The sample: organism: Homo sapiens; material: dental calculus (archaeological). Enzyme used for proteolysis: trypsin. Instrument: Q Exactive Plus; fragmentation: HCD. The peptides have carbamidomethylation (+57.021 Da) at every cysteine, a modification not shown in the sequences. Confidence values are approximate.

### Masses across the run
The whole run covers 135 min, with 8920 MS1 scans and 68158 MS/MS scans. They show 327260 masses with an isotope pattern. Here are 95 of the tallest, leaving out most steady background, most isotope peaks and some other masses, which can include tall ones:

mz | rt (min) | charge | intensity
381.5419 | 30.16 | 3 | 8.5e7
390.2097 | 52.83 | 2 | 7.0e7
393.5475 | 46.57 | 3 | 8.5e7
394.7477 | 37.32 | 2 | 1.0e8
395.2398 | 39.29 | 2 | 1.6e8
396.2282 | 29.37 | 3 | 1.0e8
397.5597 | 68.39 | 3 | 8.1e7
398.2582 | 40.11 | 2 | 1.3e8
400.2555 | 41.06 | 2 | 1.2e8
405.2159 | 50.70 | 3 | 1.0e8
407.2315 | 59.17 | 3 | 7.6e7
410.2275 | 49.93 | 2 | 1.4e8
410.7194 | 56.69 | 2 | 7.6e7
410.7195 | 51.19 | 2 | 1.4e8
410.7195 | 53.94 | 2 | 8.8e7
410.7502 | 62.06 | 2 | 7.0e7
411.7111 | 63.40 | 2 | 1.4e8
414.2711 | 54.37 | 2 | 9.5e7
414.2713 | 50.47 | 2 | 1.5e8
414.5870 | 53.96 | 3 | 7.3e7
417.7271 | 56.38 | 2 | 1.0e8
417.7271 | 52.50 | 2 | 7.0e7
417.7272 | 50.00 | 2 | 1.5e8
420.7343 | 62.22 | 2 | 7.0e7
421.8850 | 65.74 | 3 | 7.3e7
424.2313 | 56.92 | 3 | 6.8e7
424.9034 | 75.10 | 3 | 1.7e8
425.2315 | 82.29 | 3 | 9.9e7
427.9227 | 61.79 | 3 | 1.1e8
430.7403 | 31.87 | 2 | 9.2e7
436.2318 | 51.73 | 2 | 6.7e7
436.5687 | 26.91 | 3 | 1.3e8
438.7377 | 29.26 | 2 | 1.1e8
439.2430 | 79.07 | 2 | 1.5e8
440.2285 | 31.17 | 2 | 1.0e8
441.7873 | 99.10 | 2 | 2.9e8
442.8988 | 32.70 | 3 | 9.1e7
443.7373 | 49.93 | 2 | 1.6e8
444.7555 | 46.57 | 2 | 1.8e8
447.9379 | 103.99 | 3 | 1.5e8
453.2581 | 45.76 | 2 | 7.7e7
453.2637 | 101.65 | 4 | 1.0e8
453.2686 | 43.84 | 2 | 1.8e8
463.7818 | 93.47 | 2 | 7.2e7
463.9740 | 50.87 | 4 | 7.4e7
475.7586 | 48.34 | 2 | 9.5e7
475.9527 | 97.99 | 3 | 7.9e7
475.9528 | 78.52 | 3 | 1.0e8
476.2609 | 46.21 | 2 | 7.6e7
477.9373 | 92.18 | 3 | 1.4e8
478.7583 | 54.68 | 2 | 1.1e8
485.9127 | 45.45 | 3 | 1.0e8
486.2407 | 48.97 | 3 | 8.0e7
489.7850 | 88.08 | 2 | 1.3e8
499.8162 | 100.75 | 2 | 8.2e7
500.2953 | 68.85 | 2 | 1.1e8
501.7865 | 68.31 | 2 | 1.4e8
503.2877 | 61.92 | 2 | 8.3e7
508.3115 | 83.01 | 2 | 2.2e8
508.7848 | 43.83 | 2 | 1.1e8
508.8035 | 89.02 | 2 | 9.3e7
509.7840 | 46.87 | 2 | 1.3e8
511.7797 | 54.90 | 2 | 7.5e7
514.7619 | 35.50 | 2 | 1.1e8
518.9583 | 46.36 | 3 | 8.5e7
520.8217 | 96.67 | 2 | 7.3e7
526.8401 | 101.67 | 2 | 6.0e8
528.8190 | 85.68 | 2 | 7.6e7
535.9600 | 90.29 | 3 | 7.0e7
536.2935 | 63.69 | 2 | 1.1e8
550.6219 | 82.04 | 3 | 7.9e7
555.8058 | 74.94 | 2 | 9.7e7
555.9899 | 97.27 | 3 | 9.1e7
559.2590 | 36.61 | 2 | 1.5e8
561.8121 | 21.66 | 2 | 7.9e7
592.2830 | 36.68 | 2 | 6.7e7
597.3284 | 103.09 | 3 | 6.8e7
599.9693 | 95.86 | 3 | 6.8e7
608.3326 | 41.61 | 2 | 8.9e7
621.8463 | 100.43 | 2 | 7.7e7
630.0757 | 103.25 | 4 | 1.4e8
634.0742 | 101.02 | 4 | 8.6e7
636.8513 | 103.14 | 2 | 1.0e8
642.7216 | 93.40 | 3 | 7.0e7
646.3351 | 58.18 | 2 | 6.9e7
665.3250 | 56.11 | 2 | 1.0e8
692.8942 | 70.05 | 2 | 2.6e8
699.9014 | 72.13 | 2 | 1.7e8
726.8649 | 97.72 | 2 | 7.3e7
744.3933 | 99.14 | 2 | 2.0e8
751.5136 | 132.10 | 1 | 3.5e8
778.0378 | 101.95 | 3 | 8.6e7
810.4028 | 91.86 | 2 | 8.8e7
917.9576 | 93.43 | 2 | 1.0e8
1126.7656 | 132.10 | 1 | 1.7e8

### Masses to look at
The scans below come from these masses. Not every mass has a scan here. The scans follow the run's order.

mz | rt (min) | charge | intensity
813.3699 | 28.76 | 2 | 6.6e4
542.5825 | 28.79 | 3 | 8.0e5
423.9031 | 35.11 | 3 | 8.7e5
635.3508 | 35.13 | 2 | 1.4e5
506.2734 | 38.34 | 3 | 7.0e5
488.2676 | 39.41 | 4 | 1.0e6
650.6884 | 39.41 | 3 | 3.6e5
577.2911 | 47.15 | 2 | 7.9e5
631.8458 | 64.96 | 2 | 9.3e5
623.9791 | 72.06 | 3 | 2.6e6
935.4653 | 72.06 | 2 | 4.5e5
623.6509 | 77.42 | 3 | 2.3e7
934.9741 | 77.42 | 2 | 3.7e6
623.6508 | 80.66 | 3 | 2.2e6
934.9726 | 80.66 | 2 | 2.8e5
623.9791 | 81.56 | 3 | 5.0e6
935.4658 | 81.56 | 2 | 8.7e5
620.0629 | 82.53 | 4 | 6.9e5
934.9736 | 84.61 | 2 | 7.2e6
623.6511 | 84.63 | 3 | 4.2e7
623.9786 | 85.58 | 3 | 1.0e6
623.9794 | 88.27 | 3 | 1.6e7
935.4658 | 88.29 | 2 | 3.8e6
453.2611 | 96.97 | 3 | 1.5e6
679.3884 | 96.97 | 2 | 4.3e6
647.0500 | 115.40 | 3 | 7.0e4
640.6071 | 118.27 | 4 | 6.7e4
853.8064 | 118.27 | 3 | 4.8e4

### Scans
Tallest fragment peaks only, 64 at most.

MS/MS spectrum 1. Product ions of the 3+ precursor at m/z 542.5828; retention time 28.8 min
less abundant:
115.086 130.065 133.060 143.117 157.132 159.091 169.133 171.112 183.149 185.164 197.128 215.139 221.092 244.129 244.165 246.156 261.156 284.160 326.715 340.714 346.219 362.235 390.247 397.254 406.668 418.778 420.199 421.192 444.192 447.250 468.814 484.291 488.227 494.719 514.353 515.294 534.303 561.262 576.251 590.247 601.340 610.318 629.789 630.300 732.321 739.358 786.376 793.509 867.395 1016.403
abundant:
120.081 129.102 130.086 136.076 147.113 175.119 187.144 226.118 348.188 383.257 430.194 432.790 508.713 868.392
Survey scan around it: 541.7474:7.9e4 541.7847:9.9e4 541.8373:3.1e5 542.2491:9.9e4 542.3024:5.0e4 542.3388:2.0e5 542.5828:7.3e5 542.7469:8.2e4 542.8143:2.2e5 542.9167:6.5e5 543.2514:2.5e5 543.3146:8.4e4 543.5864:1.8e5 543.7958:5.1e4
Best hit: YGFHGTSHEYVSNK
Confidence in the match: confident, 99%
Other candidates: none in contention
Interpreted peaks: 129.102 y1-18; 136.076 Imm-Y; 147.113 y1; 120.081 Imm-F; 508.713 b9^2; 430.194 y7-17^2; 130.086 y1-17; 348.188 y3; 610.318 y5; 629.789 y11^2; 221.092 b2; 561.262 y10^2; 739.358 y6; 261.156 y2; 444.192 b8^2; 447.250 y4; 590.247 b10^2; 488.227 y13^3; 244.129 y2-17; 420.199 y11^3; 1016.403 b9

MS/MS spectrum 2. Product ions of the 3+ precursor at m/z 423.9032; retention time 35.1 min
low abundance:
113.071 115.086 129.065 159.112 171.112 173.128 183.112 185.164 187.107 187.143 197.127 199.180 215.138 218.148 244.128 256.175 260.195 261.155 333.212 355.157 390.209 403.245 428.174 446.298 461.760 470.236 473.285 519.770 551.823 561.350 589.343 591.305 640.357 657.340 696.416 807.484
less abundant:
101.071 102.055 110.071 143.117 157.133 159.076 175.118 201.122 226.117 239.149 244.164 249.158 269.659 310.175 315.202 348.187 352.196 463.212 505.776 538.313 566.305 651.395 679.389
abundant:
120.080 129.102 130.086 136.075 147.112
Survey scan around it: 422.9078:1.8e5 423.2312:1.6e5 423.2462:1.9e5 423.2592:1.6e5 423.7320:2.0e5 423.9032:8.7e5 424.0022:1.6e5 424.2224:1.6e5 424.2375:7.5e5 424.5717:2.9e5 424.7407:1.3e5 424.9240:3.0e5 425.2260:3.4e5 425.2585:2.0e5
Best hit: VRFYLKDSNK
Confidence in the match: confident, 99%
Other candidates: none in contention
Interpreted peaks: 129.102 y1-18; 147.112 y1; 136.075 Imm-Y; 130.086 y1-17; 120.080 b2-17^2; 566.305 b4; 463.212 y4; 651.395 a5; 679.389 b5; 348.187 y3; 538.313 a4; 239.149 b2-17; 403.245 b3; 807.484 b6; 461.760 b7^2; 591.305 y5; 256.175 b2; 261.155 y2; 244.128 y2-17

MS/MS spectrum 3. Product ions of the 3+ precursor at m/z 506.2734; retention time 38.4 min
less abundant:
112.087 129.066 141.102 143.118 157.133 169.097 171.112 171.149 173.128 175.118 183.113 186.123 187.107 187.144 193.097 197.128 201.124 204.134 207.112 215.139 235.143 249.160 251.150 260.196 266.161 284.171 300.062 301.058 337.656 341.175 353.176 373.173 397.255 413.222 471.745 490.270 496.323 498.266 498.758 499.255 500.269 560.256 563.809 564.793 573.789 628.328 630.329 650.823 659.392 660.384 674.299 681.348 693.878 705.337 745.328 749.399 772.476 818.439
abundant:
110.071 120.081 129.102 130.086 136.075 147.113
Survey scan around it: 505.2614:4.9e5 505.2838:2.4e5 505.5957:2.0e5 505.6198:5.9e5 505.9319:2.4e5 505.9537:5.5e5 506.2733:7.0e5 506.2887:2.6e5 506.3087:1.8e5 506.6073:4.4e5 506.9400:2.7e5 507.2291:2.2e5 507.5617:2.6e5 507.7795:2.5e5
Best hit: RQQM[Oxidation]NALYVIHK
Confidence in the match: confident, 99%
Other candidates: none in contention
Interpreted peaks: 129.102 y1-18; 147.113 y1; 136.075 Imm-Y; 110.071 Imm-H; 130.086 y1-17; 659.392 y5; 674.299 b5; 284.171 y2; 745.328 b6; 373.173 b6^2; 266.161 y2-18; 397.255 y3; 560.256 b4; 772.476 y6; 413.222 b3; 500.269 precursor-18^3; 112.087 Imm-R-17; 496.323 y4; 337.656 b5^2

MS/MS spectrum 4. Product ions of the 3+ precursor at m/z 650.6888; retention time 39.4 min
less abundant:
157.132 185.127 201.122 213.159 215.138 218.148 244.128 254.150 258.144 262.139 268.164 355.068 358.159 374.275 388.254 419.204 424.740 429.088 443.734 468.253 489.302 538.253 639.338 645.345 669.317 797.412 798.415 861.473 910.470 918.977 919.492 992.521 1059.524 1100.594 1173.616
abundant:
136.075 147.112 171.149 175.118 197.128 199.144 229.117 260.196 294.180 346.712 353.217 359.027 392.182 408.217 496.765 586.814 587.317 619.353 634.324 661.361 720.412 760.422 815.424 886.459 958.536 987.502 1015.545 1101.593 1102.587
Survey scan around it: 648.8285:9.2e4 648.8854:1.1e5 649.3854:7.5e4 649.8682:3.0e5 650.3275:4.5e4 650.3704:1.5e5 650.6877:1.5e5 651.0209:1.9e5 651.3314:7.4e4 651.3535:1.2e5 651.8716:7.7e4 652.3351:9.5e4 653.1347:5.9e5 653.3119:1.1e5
Best hit: IAERLHQSGPTVSQTVAR
Confidence in the match: confident, 99%
Other candidates: none in contention
Interpreted peaks: 661.361 y6; 720.412 b6; 1015.545 y10; 1102.587 y11; 958.536 y9; 760.422 y7; 175.118 y1; 586.814 b11-18^2; 496.765 b9^2; 468.253 b8^2; 861.473 y8; 918.977 y17^2; 992.521 b9; 645.345 b12^2; 185.127 b2; 910.470 y17-17^2; 424.740 b7^2; 157.132 a2

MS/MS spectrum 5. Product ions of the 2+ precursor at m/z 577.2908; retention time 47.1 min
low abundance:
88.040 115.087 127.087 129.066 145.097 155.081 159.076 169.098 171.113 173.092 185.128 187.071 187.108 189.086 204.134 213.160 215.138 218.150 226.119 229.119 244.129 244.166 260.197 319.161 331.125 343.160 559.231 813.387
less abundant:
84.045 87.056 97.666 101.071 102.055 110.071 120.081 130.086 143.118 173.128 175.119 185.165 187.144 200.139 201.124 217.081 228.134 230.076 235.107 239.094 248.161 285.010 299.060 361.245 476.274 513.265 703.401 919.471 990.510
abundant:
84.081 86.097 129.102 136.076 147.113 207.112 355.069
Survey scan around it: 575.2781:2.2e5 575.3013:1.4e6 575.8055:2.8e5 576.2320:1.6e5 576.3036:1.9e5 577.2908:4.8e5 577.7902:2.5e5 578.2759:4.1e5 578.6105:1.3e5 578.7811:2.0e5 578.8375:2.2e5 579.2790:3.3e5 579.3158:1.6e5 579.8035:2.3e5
Best hit: YASENIDLTK
Confidence in the match: confident, 99%
Other candidates: none in contention
Interpreted peaks: 136.076 Imm-Y; 86.097 Imm-L/I; 129.102 y1-18; 207.112 a2; 84.081 Imm-K-17; 147.113 y1; 130.086 y1-17; 235.107 b2; 919.471 y8; 84.045 Imm-E-18; 102.055 Imm-E; 201.124 int. ID-28; 248.161 y2; 87.056 Imm-N; 217.081 int. SE; 990.510 y9; 703.401 y6; 361.245 y3; 187.144 int. LT-28; 476.274 y4; 200.139 int. NI-28; 228.134 int. NI; 159.076 int. AS; 189.086 int. SE-28; 88.040 Imm-D; 215.138 int. LT; 331.125 int. SEN; 229.119 int. ID; 343.160 int. NID

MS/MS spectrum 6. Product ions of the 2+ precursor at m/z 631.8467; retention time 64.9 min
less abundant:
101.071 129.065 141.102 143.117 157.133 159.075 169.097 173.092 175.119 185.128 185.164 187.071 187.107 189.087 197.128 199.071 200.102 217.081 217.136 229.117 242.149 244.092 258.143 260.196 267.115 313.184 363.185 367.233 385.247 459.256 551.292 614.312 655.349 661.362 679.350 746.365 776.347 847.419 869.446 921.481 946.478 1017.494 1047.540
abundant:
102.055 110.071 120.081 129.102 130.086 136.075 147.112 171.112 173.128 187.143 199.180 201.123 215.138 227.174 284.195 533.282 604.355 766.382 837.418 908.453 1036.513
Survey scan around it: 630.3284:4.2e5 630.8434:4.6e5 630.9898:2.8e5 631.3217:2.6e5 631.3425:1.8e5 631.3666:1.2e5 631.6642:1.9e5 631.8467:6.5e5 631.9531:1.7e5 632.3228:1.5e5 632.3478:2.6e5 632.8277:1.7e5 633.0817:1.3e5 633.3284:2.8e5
Best hit: LLGAAASQATFGR
Confidence in the match: confident, 99%
Other candidates: none in contention
Interpreted peaks: 1036.513 y11; 199.180 a2; 837.418 y8; 766.382 y7; 908.453 y9; 120.081 Imm-F; 284.195 b3; 533.282 y5-18; 227.174 b2; 101.071 Imm-Q; 175.119 y1; 242.149 int. LGA; 200.102 int. GAA; 551.292 y5; 679.350 y6; 313.184 int. LGAA

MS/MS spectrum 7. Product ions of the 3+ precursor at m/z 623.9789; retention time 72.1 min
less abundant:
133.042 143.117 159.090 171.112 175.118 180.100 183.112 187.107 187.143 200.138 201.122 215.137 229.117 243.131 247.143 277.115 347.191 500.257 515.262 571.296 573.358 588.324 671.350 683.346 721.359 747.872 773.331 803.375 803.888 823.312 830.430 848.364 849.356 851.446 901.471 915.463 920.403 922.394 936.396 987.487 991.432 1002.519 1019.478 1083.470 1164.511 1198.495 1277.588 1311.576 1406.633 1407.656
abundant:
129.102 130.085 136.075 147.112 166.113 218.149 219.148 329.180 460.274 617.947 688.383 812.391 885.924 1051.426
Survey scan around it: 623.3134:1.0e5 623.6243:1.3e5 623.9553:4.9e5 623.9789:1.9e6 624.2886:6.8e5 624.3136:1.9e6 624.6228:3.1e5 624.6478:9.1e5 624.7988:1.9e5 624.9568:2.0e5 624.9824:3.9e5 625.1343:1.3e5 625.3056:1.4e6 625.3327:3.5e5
Best hit: VFEETRDAAYN[Deamidated]IIEAK
Confidence in the match: confident, 99%
Other candidates: none in contention
Interpreted peaks: 219.148 a2; 136.075 Imm-Y; 129.102 y1-18; 218.149 y2; 147.112 y1; 812.391 y14^2; 885.924 y15^2; 329.180 y3-18; 130.085 y1-17; 688.383 y6; 460.274 y4; 573.358 y5; 201.122 y2-17; 247.143 b2; 347.191 y3; 1019.478 b9; 243.131 int. IE; 747.872 y13^2; 200.138 y2-18; 683.346 y12^2; 215.137 int. IE-28; 851.446 y7; 229.117 int. N[Deamidated]I; 277.115 int. FE

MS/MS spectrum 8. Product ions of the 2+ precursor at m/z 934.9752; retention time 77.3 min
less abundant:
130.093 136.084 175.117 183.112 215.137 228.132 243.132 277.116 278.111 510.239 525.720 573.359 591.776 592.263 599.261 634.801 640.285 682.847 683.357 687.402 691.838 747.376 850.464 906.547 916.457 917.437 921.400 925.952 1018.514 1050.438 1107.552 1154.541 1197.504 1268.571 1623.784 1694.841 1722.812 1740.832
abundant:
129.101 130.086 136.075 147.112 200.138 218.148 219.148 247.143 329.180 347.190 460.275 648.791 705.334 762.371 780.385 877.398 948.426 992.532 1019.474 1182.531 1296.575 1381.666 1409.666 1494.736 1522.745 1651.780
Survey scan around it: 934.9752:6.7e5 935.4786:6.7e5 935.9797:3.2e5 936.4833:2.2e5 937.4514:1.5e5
Against scan 7, this peptide measures about 0.98 Da lighter. The peaks in common include scan 7's b2, b9, y1, y2, y3, y4 and y5. Moved by the same mass, divided by the ion's charge: that scan's y6 to 687.402, y7 to 850.464, y12^2 to 682.847, y13^2 to 747.376.
Best hit: VFEETRDAAYNIIEAK
Confidence in the match: confident, 99%
Other candidates: none in contention
Interpreted peaks: 877.398 b7; 1296.575 b11; 218.148 y2; 648.791 b11^2; 1409.666 b12; 129.101 y1-18; 147.112 y1; 1651.780 b14; 329.180 y3-18; 347.190 y3; 460.275 y4; 992.532 y9; 1522.745 b13; 1381.666 a12; 705.334 b12^2; 762.371 b6; 1182.531 b10; 136.075 Imm-Y; 130.086 y1-17; 247.143 b2; 219.148 a2; 1019.474 b9; 948.426 b8; 200.138 y2-18; 925.952 precursor-18^2; 1623.784 a14; 243.132 int. IE; 1722.812 b15; 640.285 b11-17^2; 682.847 y12^2; 228.132 int. NI; 591.776 b10^2; 573.359 y5; 1107.552 y10; 215.137 int. IE-28; 687.402 y6; 850.464 y7; 278.111 int. YN; 1154.541 a10; 747.376 y13^2; 277.116 int. FE; 510.239 b9^2

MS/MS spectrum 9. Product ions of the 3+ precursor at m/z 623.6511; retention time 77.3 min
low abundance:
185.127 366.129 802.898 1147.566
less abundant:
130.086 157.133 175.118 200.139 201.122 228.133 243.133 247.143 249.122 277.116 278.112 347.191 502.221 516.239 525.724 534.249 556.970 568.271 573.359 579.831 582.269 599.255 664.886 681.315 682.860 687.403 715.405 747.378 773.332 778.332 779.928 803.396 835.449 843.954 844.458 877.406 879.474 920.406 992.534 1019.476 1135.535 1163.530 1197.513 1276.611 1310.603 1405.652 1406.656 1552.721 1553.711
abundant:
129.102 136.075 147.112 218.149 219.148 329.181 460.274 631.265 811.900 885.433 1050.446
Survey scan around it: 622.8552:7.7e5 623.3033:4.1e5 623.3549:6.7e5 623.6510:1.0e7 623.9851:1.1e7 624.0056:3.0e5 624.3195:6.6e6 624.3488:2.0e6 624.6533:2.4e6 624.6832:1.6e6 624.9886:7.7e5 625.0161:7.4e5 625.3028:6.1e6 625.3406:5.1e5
Same neutral mass as scan 8, in a different charge state and at about the same time. Recurring here: scan 8's y2, y3, y4, y5, y6, y9, y12^2 and y13^2.
Best hit: VFEETRDAAYNIIEAK
Confidence in the match: confident, 99%
Other candidates: none in contention
Interpreted peaks: 219.148 a2; 218.149 y2; 811.900 y14^2; 136.075 Imm-Y; 885.433 y15^2; 129.102 y1-18; 329.181 y3-18; 147.112 y1; 460.274 y4; 247.143 b2; 347.191 y3; 992.534 y9; 130.086 y1-17; 200.139 y2-18; 747.378 y13^2; 682.860 y12^2; 1019.476 b9; 687.403 y6; 573.359 y5; 278.112 int. YN; 877.406 b7; 243.133 int. IE; 516.239 int. EETR; 803.396 y14-17^2; 277.116 int. FE; 228.133 int. NI; 502.221 int. ETRD; 249.122 int. FE-28; 201.122 y2-17; 802.898 y14-18^2

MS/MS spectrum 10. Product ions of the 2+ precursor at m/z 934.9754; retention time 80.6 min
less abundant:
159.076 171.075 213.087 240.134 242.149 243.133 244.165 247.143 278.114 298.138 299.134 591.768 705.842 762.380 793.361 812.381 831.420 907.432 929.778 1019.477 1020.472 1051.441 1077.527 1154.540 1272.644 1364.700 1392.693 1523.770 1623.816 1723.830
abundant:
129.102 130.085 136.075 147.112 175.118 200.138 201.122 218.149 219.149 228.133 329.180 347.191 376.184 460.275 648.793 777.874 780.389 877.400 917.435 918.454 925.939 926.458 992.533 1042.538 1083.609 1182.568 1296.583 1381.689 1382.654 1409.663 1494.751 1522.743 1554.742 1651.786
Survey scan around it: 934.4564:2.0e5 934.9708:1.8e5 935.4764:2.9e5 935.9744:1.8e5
The same precursor as scan 8, but 3 min later. Shared peaks include scan 8's b12, b13, b14, y1, y2, y3, y4 and y9.
Best hit: VFEETRDAAYNIIEAK
Confidence in the match: confident, 99%
Other candidates: none in contention
Interpreted peaks: 129.102 y1-18; 218.149 y2; 136.075 Imm-Y; 877.400 b7; 1296.583 b11; 147.112 y1; 329.180 y3-18; 1409.663 b12; 130.085 y1-17; 1651.786 b14; 228.133 int. NI; 460.275 y4; 648.793 b11^2; 219.149 a2; 992.533 y9; 1522.743 b13; 926.458 precursor-17^2; 200.138 y2-18; 347.191 y3; 1494.751 a13; 376.184 b3; 201.122 y2-17; 1020.472 b9 isotope; 1019.477 b9; 591.768 b10^2; 243.133 int. IE; 1364.700 y12; 762.380 b6; 247.143 b2; 278.114 int. YN

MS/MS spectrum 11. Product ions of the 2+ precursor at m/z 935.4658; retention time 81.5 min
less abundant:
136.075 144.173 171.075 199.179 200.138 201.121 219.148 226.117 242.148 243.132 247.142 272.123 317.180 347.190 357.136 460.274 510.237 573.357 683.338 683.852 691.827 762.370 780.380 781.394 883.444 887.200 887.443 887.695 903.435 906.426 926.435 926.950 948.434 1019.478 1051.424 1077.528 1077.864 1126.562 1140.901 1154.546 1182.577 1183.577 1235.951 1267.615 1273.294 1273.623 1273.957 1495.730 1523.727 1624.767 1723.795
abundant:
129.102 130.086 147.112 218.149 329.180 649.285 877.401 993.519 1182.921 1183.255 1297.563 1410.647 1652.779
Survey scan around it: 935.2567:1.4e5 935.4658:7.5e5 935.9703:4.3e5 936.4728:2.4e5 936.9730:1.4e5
Same neutral mass as scan 7, at another charge, but 9 min later. Recurring here: scan 7's b2, b9, y1, y2, y3, y4 and y5.
Best hit: VFEETRDAAYN[Deamidated]IIEAK
Confidence in the match: confident, 98%
Other candidates: none in contention
Interpreted peaks: 1297.563 b11; 218.149 y2; 877.401 b7; 129.102 y1-18; 1410.647 b12; 147.112 y1; 1652.779 b14; 329.180 y3-18; 649.285 b11^2; 993.519 y9; 130.086 y1-17; 347.190 y3; 1523.727 b13; 573.357 y5; 219.148 a2; 460.274 y4; 136.075 Imm-Y; 948.434 b8; 1019.478 b9; 1495.730 a13; 762.370 b6; 926.950 precursor-17^2; 200.138 y2-18; 1723.795 b15; 247.142 b2; 201.121 y2-17; 243.132 int. IE; 1624.767 a14; 510.237 b9^2

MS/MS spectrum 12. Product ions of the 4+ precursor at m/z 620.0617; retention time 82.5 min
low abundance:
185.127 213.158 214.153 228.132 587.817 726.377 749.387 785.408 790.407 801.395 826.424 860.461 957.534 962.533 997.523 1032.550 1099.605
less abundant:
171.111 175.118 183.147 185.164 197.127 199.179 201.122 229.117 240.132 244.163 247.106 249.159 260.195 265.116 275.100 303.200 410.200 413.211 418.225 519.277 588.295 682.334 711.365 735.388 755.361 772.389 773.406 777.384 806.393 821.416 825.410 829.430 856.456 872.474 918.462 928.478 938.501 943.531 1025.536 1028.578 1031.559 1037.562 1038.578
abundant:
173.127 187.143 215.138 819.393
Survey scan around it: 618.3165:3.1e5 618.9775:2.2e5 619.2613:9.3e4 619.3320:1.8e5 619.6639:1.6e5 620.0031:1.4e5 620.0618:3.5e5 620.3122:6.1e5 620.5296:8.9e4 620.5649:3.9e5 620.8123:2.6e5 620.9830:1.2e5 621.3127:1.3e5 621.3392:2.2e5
Best hit: TIEYDPNRSAN[Deamidated]IALVHYTDGVK
Confidence in the match: possible, 50%
Other candidates: TIEYDPN[Deamidated]RSANIALVHYTDGVK, unlikely, 35%
Interpreted peaks (top candidate): 187.143 a2; 215.138 b2; 819.393 y7; 201.122 int. N[Deamidated]I-28; 682.334 y6; 410.200 y7^2; 303.200 y3; 265.116 int. YT; 519.277 y5; 918.462 y8; 928.478 y17^2; 185.164 int. LV-28; 229.117 int. N[Deamidated]I; 418.225 y4; 197.127 b2-18; 247.106 int. YT-18; 185.127 int. IA; 213.158 int. LV

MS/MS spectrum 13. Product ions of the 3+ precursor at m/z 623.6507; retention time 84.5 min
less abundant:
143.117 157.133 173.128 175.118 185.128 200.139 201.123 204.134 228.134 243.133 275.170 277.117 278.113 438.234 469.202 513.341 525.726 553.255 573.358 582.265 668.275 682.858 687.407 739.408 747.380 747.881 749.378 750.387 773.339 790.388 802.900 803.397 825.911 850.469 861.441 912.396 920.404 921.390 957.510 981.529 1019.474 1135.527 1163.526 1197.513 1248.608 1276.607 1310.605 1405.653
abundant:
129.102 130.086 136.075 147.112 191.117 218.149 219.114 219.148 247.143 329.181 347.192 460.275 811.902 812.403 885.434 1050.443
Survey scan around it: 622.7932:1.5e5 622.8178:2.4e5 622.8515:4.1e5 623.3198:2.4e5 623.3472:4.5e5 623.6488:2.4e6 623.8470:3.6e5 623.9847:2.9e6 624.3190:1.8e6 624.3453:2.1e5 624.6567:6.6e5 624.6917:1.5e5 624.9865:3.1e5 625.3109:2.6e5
Same precursor as scan 9, but 7 min later. Recurring here: that scan's y3, y4, y5, y6, y12^2, y13^2, y14^2 and y15^2.
Best hit: VFEETRDAAYNIIEAK
Confidence in the match: confident, 99%
Other candidates: none in contention
Interpreted peaks: 219.148 a2; 136.075 Imm-Y; 129.102 y1-18; 812.403 y14^2 isotope; 218.149 y2; 811.902 y14^2; 147.112 y1; 885.434 y15^2; 130.086 y1-17; 247.143 b2; 329.181 y3-18; 460.275 y4; 347.192 y3; 682.858 y12^2; 200.139 y2-18; 1019.474 b9; 747.881 y13^2 isotope; 747.380 y13^2; 201.123 y2-17; 687.407 y6; 278.113 int. YN; 277.117 int. FE; 850.469 y7; 243.133 int. IE; 228.134 int. NI; 803.397 y14-18^2 isotope; 573.358 y5; 802.900 y14-18^2

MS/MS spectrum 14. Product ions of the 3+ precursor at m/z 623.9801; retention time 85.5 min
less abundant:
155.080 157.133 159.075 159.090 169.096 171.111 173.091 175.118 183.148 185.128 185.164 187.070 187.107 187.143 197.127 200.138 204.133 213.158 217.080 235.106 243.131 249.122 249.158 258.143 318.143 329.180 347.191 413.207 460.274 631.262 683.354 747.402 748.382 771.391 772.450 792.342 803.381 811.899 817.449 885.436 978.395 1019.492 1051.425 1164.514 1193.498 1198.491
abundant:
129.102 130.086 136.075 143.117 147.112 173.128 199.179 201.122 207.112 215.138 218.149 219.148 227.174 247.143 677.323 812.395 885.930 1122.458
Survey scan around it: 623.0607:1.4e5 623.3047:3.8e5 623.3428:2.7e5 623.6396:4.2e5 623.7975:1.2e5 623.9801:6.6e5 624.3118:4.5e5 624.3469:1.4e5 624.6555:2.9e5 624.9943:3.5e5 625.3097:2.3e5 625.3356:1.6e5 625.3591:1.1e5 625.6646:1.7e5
The same neutral mass as scan 11, in a different charge state, but 4 min later. The peaks in common include that scan's b2, y1, y2, y3 and y4.
Best hit: VFEETRDAAYN[Deamidated]IIEAK
Confidence in the match: probable, 95%
Other candidates: none in contention
Interpreted peaks: 129.102 y1-18; 136.075 Imm-Y; 147.112 y1; 219.148 a2; 218.149 y2; 812.395 y14^2; 130.086 y1-17; 201.122 y2-17; 885.930 y15^2; 247.143 b2; 329.180 y3-18; 200.138 y2-18; 347.191 y3; 460.274 y4; 683.354 y12^2; 803.381 y14-18^2; 1164.514 b10-18

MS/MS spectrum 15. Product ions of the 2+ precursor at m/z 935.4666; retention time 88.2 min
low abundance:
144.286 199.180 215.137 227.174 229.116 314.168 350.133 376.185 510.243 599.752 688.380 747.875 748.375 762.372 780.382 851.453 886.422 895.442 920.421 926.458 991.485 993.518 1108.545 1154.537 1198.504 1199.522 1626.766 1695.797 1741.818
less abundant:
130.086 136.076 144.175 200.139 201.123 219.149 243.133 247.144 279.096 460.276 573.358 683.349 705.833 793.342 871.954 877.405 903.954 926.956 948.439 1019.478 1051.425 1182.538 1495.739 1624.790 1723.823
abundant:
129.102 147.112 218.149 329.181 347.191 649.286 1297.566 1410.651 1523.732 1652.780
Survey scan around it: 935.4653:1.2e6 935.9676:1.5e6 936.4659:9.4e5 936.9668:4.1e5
The same neutral mass as scan 14, at another charge, but 3 min later. Shared peaks include scan 14's b2, y1, y2, y3, y4 and y12^2.
Best hit: VFEETRDAAYN[Deamidated]IIEAK
Confidence in the match: confident, 99%
Other candidates: none in contention
Interpreted peaks: 1297.566 b11; 218.149 y2; 1410.651 b12; 649.286 b11^2; 329.181 y3-18; 129.102 y1-18; 147.112 y1; 1652.780 b14; 347.191 y3; 1523.732 b13; 219.149 a2; 460.276 y4; 130.086 y1-17; 1019.478 b9; 573.358 y5; 247.144 b2; 136.076 Imm-Y; 1495.739 a13; 1624.790 a14; 1723.823 b15; 1182.538 b10; 200.139 y2-18; 243.133 int. IE; 877.405 b7; 201.123 y2-17; 948.439 b8; 926.956 precursor-17^2; 683.349 y12^2; 279.096 int. YN[Deamidated]; 705.833 b12^2; 993.518 y9; 762.372 b6; 199.180 int. II-28; 851.453 y7; 1154.537 a10; 926.458 precursor-18^2; 688.380 y6; 748.375 y13^2 isotope; 350.133 int. AYN[Deamidated]; 510.243 b9^2; 227.174 int. II; 314.168 int. IEA; 747.875 y13^2; 215.137 int. IE-28; 376.185 b3; 1108.545 y10; 229.116 int. N[Deamidated]I; 991.485 a9

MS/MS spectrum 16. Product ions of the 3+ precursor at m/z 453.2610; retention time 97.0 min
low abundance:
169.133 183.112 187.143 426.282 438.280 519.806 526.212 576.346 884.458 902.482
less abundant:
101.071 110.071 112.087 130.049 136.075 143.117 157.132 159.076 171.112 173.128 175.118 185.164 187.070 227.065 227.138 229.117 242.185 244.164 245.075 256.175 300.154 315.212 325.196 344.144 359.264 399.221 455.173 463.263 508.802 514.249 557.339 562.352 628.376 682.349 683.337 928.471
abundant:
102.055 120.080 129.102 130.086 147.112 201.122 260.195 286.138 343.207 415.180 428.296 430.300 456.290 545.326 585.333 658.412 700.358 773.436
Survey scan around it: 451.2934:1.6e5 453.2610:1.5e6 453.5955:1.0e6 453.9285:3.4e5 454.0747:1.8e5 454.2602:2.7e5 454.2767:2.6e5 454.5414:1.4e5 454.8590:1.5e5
Best hit: RVSLEDLDAVLK
Confidence in the match: confident, 99%
Other candidates: none in contention
Interpreted peaks: 700.358 b6; 456.290 b4; 102.055 Imm-E; 545.326 y5; 343.207 b3; 428.296 a4; 260.195 y2; 129.102 y1-18; 147.112 y1; 120.080 b2-17^2; 201.122 int. SL; 585.333 b5; 430.300 y4; 773.436 y7; 286.138 int. DAV; 130.086 y1-17; 415.180 int. DLDA; 658.412 y6; 229.117 int. DL; 359.264 y3; 325.196 b3-18; 187.070 int. DA; 557.339 a5; 256.175 b2; 143.117 int. AV-28; 344.144 int. DLD; 682.349 b6-18; 242.185 y2-18; 399.221 int. LDAV; 315.212 a3; 300.154 int. LDA; 227.065 int. ED-18; 173.128 int. SL-28; 683.337 b6-17; 159.076 int. DA-28; 171.112 int. AV; 245.075 int. ED; 928.471 b8; 112.087 Imm-R-17; 183.112 int. SL-18; 438.280 b4-18; 902.482 y8

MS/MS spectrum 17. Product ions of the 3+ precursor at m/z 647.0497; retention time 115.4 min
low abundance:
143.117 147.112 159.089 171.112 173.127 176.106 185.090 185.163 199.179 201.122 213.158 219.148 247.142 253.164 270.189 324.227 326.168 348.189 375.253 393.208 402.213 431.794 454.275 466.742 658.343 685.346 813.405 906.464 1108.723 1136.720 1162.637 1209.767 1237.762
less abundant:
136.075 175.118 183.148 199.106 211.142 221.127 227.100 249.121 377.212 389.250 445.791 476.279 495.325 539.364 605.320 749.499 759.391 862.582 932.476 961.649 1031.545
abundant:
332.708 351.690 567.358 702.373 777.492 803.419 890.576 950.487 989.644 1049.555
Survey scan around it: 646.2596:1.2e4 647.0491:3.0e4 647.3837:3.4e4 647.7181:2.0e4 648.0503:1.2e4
Best hit: LRPSIPLLVFTPEVTTR
Confidence in the match: confident, 99%
Other candidates: none in contention
Interpreted peaks: 702.373 y6; 777.492 b7; 890.576 b8; 950.487 y8; 803.419 y7; 989.644 b9; 351.690 y6^2; 567.358 b5; 332.708 b6^2; 1049.555 y9; 862.582 a8; 476.279 y4; 445.791 b8^2; 961.649 a9; 749.499 a7; 605.320 y5; 932.476 y8-18; 389.250 b7^2; 227.100 int. PE; 175.118 y1; 211.142 int. IP; 249.121 int. FT; 495.325 b9^2; 539.364 a5; 183.148 int. IP-28; 1031.545 y9-18; 221.127 int. FT-28; 377.212 y3; 199.106 int. TP; 1162.637 y10; 185.163 int. LV-28; 219.148 int. VF-28; 326.168 int. PEV; 247.142 int. VF; 685.346 y6-17; 402.213 y7^2; 253.164 b2-17; 324.227 int. IPL; 466.742 y8-18^2; 201.122 int. SI; 1136.720 b10; 270.189 b2; 1209.767 a11; 393.208 y7-18^2; 171.112 int. TP-28; 213.158 int. LV; 348.189 int. VFT; 185.090 int. PS; 173.127 int. SI-28; 1237.762 b11; 454.275 b4

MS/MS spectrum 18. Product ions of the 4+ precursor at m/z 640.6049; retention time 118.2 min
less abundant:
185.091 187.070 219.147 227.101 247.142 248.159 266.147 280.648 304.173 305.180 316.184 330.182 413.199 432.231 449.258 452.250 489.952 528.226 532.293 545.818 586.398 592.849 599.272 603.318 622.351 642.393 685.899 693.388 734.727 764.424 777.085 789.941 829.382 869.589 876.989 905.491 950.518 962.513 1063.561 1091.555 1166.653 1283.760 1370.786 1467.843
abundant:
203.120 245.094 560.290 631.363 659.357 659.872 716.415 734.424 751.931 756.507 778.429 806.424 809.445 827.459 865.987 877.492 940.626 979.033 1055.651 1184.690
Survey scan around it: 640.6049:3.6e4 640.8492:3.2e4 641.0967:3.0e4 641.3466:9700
Best hit: RFQQVFVGEPSVEDAIGILRGLK at M+1
Confidence in the match: confident, 99%
Other candidates: none in contention
Interpreted peaks: 734.424 y14^2; 659.357 b5; 806.424 b6; 560.290 b4; 756.507 y7; 827.459 y16^2; 1184.690 y11; 940.626 y9; 631.363 a5; 877.492 a7; 1055.651 y10; 778.429 a6; 869.589 y8; 962.513 b8; 489.952 y14^3; 432.231 b3; 1467.843 y14; 1091.555 b9; 685.899 y13^2; 876.989 y17^2; 280.648 b4^2; 219.147 int. VF-28; 528.226 int. PSVED; 586.398 y5; 330.182 b5^2; 185.091 int. PS; 187.070 int. GE; 905.491 b7; 227.101 int. EP; 1283.760 y12; 1370.786 y13; 304.173 b2; 532.293 a4; 247.142 int. VF; 413.199 int. EPSV; 592.849 y11^2; 1063.561 a9; 789.941 y15-18^2; 950.518 y18^2

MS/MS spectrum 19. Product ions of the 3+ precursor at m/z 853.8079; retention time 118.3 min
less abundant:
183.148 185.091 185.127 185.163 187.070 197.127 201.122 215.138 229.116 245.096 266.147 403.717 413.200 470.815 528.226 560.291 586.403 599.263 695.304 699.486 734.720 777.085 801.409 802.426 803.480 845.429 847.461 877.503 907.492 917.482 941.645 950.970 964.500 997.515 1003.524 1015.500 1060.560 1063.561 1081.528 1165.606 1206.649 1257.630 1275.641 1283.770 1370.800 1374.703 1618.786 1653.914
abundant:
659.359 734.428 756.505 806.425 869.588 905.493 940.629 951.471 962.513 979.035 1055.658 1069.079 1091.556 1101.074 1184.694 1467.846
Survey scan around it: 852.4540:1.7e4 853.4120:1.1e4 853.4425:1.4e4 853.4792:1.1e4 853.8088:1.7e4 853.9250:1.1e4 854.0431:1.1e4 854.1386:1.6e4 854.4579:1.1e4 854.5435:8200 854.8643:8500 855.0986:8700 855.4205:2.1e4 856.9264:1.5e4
Best hit: RFQQVFVGEPSVEDAIGILRGLK at M+1
Confidence in the match: confident, 99%
Other candidates: none in contention
Interpreted peaks: 1091.556 b9; 756.505 y7; 905.493 b7; 806.425 b6; 1184.694 y11; 734.428 y14^2; 1055.658 y10; 1467.846 y14; 962.513 b8; 659.359 b5; 869.588 y8; 940.629 y9; 528.226 int. PSVED; 1063.561 a9; 1275.641 b11; 201.122 int. VE-28; 185.091 int. PS; 1257.630 b11-18; 877.503 a7; 1370.800 y13; 586.403 y5; 1283.770 y12; 1206.649 b22^2; 470.815 y9^2; 699.486 y6; 187.070 int. GE; 560.291 b4; 599.263 int. PSVEDA; 1374.703 b12; 229.116 int. VE; 1618.786 b14; 413.200 int. EPSV; 185.127 int. AI; 1653.914 y16; 403.717 b6^2; 847.461 precursor-18^3

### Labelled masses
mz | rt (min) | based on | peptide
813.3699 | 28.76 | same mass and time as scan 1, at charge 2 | YGFHGTSHEYVSNK
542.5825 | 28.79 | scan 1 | YGFHGTSHEYVSNK
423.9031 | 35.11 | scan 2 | VRFYLKDSNK
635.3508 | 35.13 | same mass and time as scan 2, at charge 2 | VRFYLKDSNK
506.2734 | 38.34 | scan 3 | RQQM[Oxidation]NALYVIHK
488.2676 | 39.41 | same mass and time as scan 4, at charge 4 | IAERLHQSGPTVSQTVAR
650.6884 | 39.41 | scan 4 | IAERLHQSGPTVSQTVAR
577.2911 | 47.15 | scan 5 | YASENIDLTK
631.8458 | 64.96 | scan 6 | LLGAAASQATFGR
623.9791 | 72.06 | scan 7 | VFEETRDAAYN[Deamidated]IIEAK
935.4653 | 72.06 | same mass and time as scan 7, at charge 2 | VFEETRDAAYN[Deamidated]IIEAK
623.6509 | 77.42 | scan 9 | VFEETRDAAYNIIEAK
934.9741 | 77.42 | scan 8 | VFEETRDAAYNIIEAK
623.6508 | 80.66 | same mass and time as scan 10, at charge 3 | VFEETRDAAYNIIEAK
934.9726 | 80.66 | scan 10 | VFEETRDAAYNIIEAK
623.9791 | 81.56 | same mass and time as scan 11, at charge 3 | VFEETRDAAYN[Deamidated]IIEAK
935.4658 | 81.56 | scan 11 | VFEETRDAAYN[Deamidated]IIEAK
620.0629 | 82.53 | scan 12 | TIEYDPNRSAN[Deamidated]IALVHYTDGVK (uncertain)
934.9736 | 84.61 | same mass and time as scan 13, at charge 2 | VFEETRDAAYNIIEAK
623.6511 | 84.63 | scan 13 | VFEETRDAAYNIIEAK
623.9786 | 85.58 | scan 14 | VFEETRDAAYN[Deamidated]IIEAK
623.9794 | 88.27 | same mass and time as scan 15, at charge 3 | VFEETRDAAYN[Deamidated]IIEAK
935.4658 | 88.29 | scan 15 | VFEETRDAAYN[Deamidated]IIEAK
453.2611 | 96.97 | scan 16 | RVSLEDLDAVLK
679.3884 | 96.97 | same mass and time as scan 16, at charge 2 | RVSLEDLDAVLK
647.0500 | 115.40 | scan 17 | LRPSIPLLVFTPEVTTR
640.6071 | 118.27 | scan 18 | RFQQVFVGEPSVEDAIGILRGLK at M+1
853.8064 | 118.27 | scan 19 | RFQQVFVGEPSVEDAIGILRGLK at M+1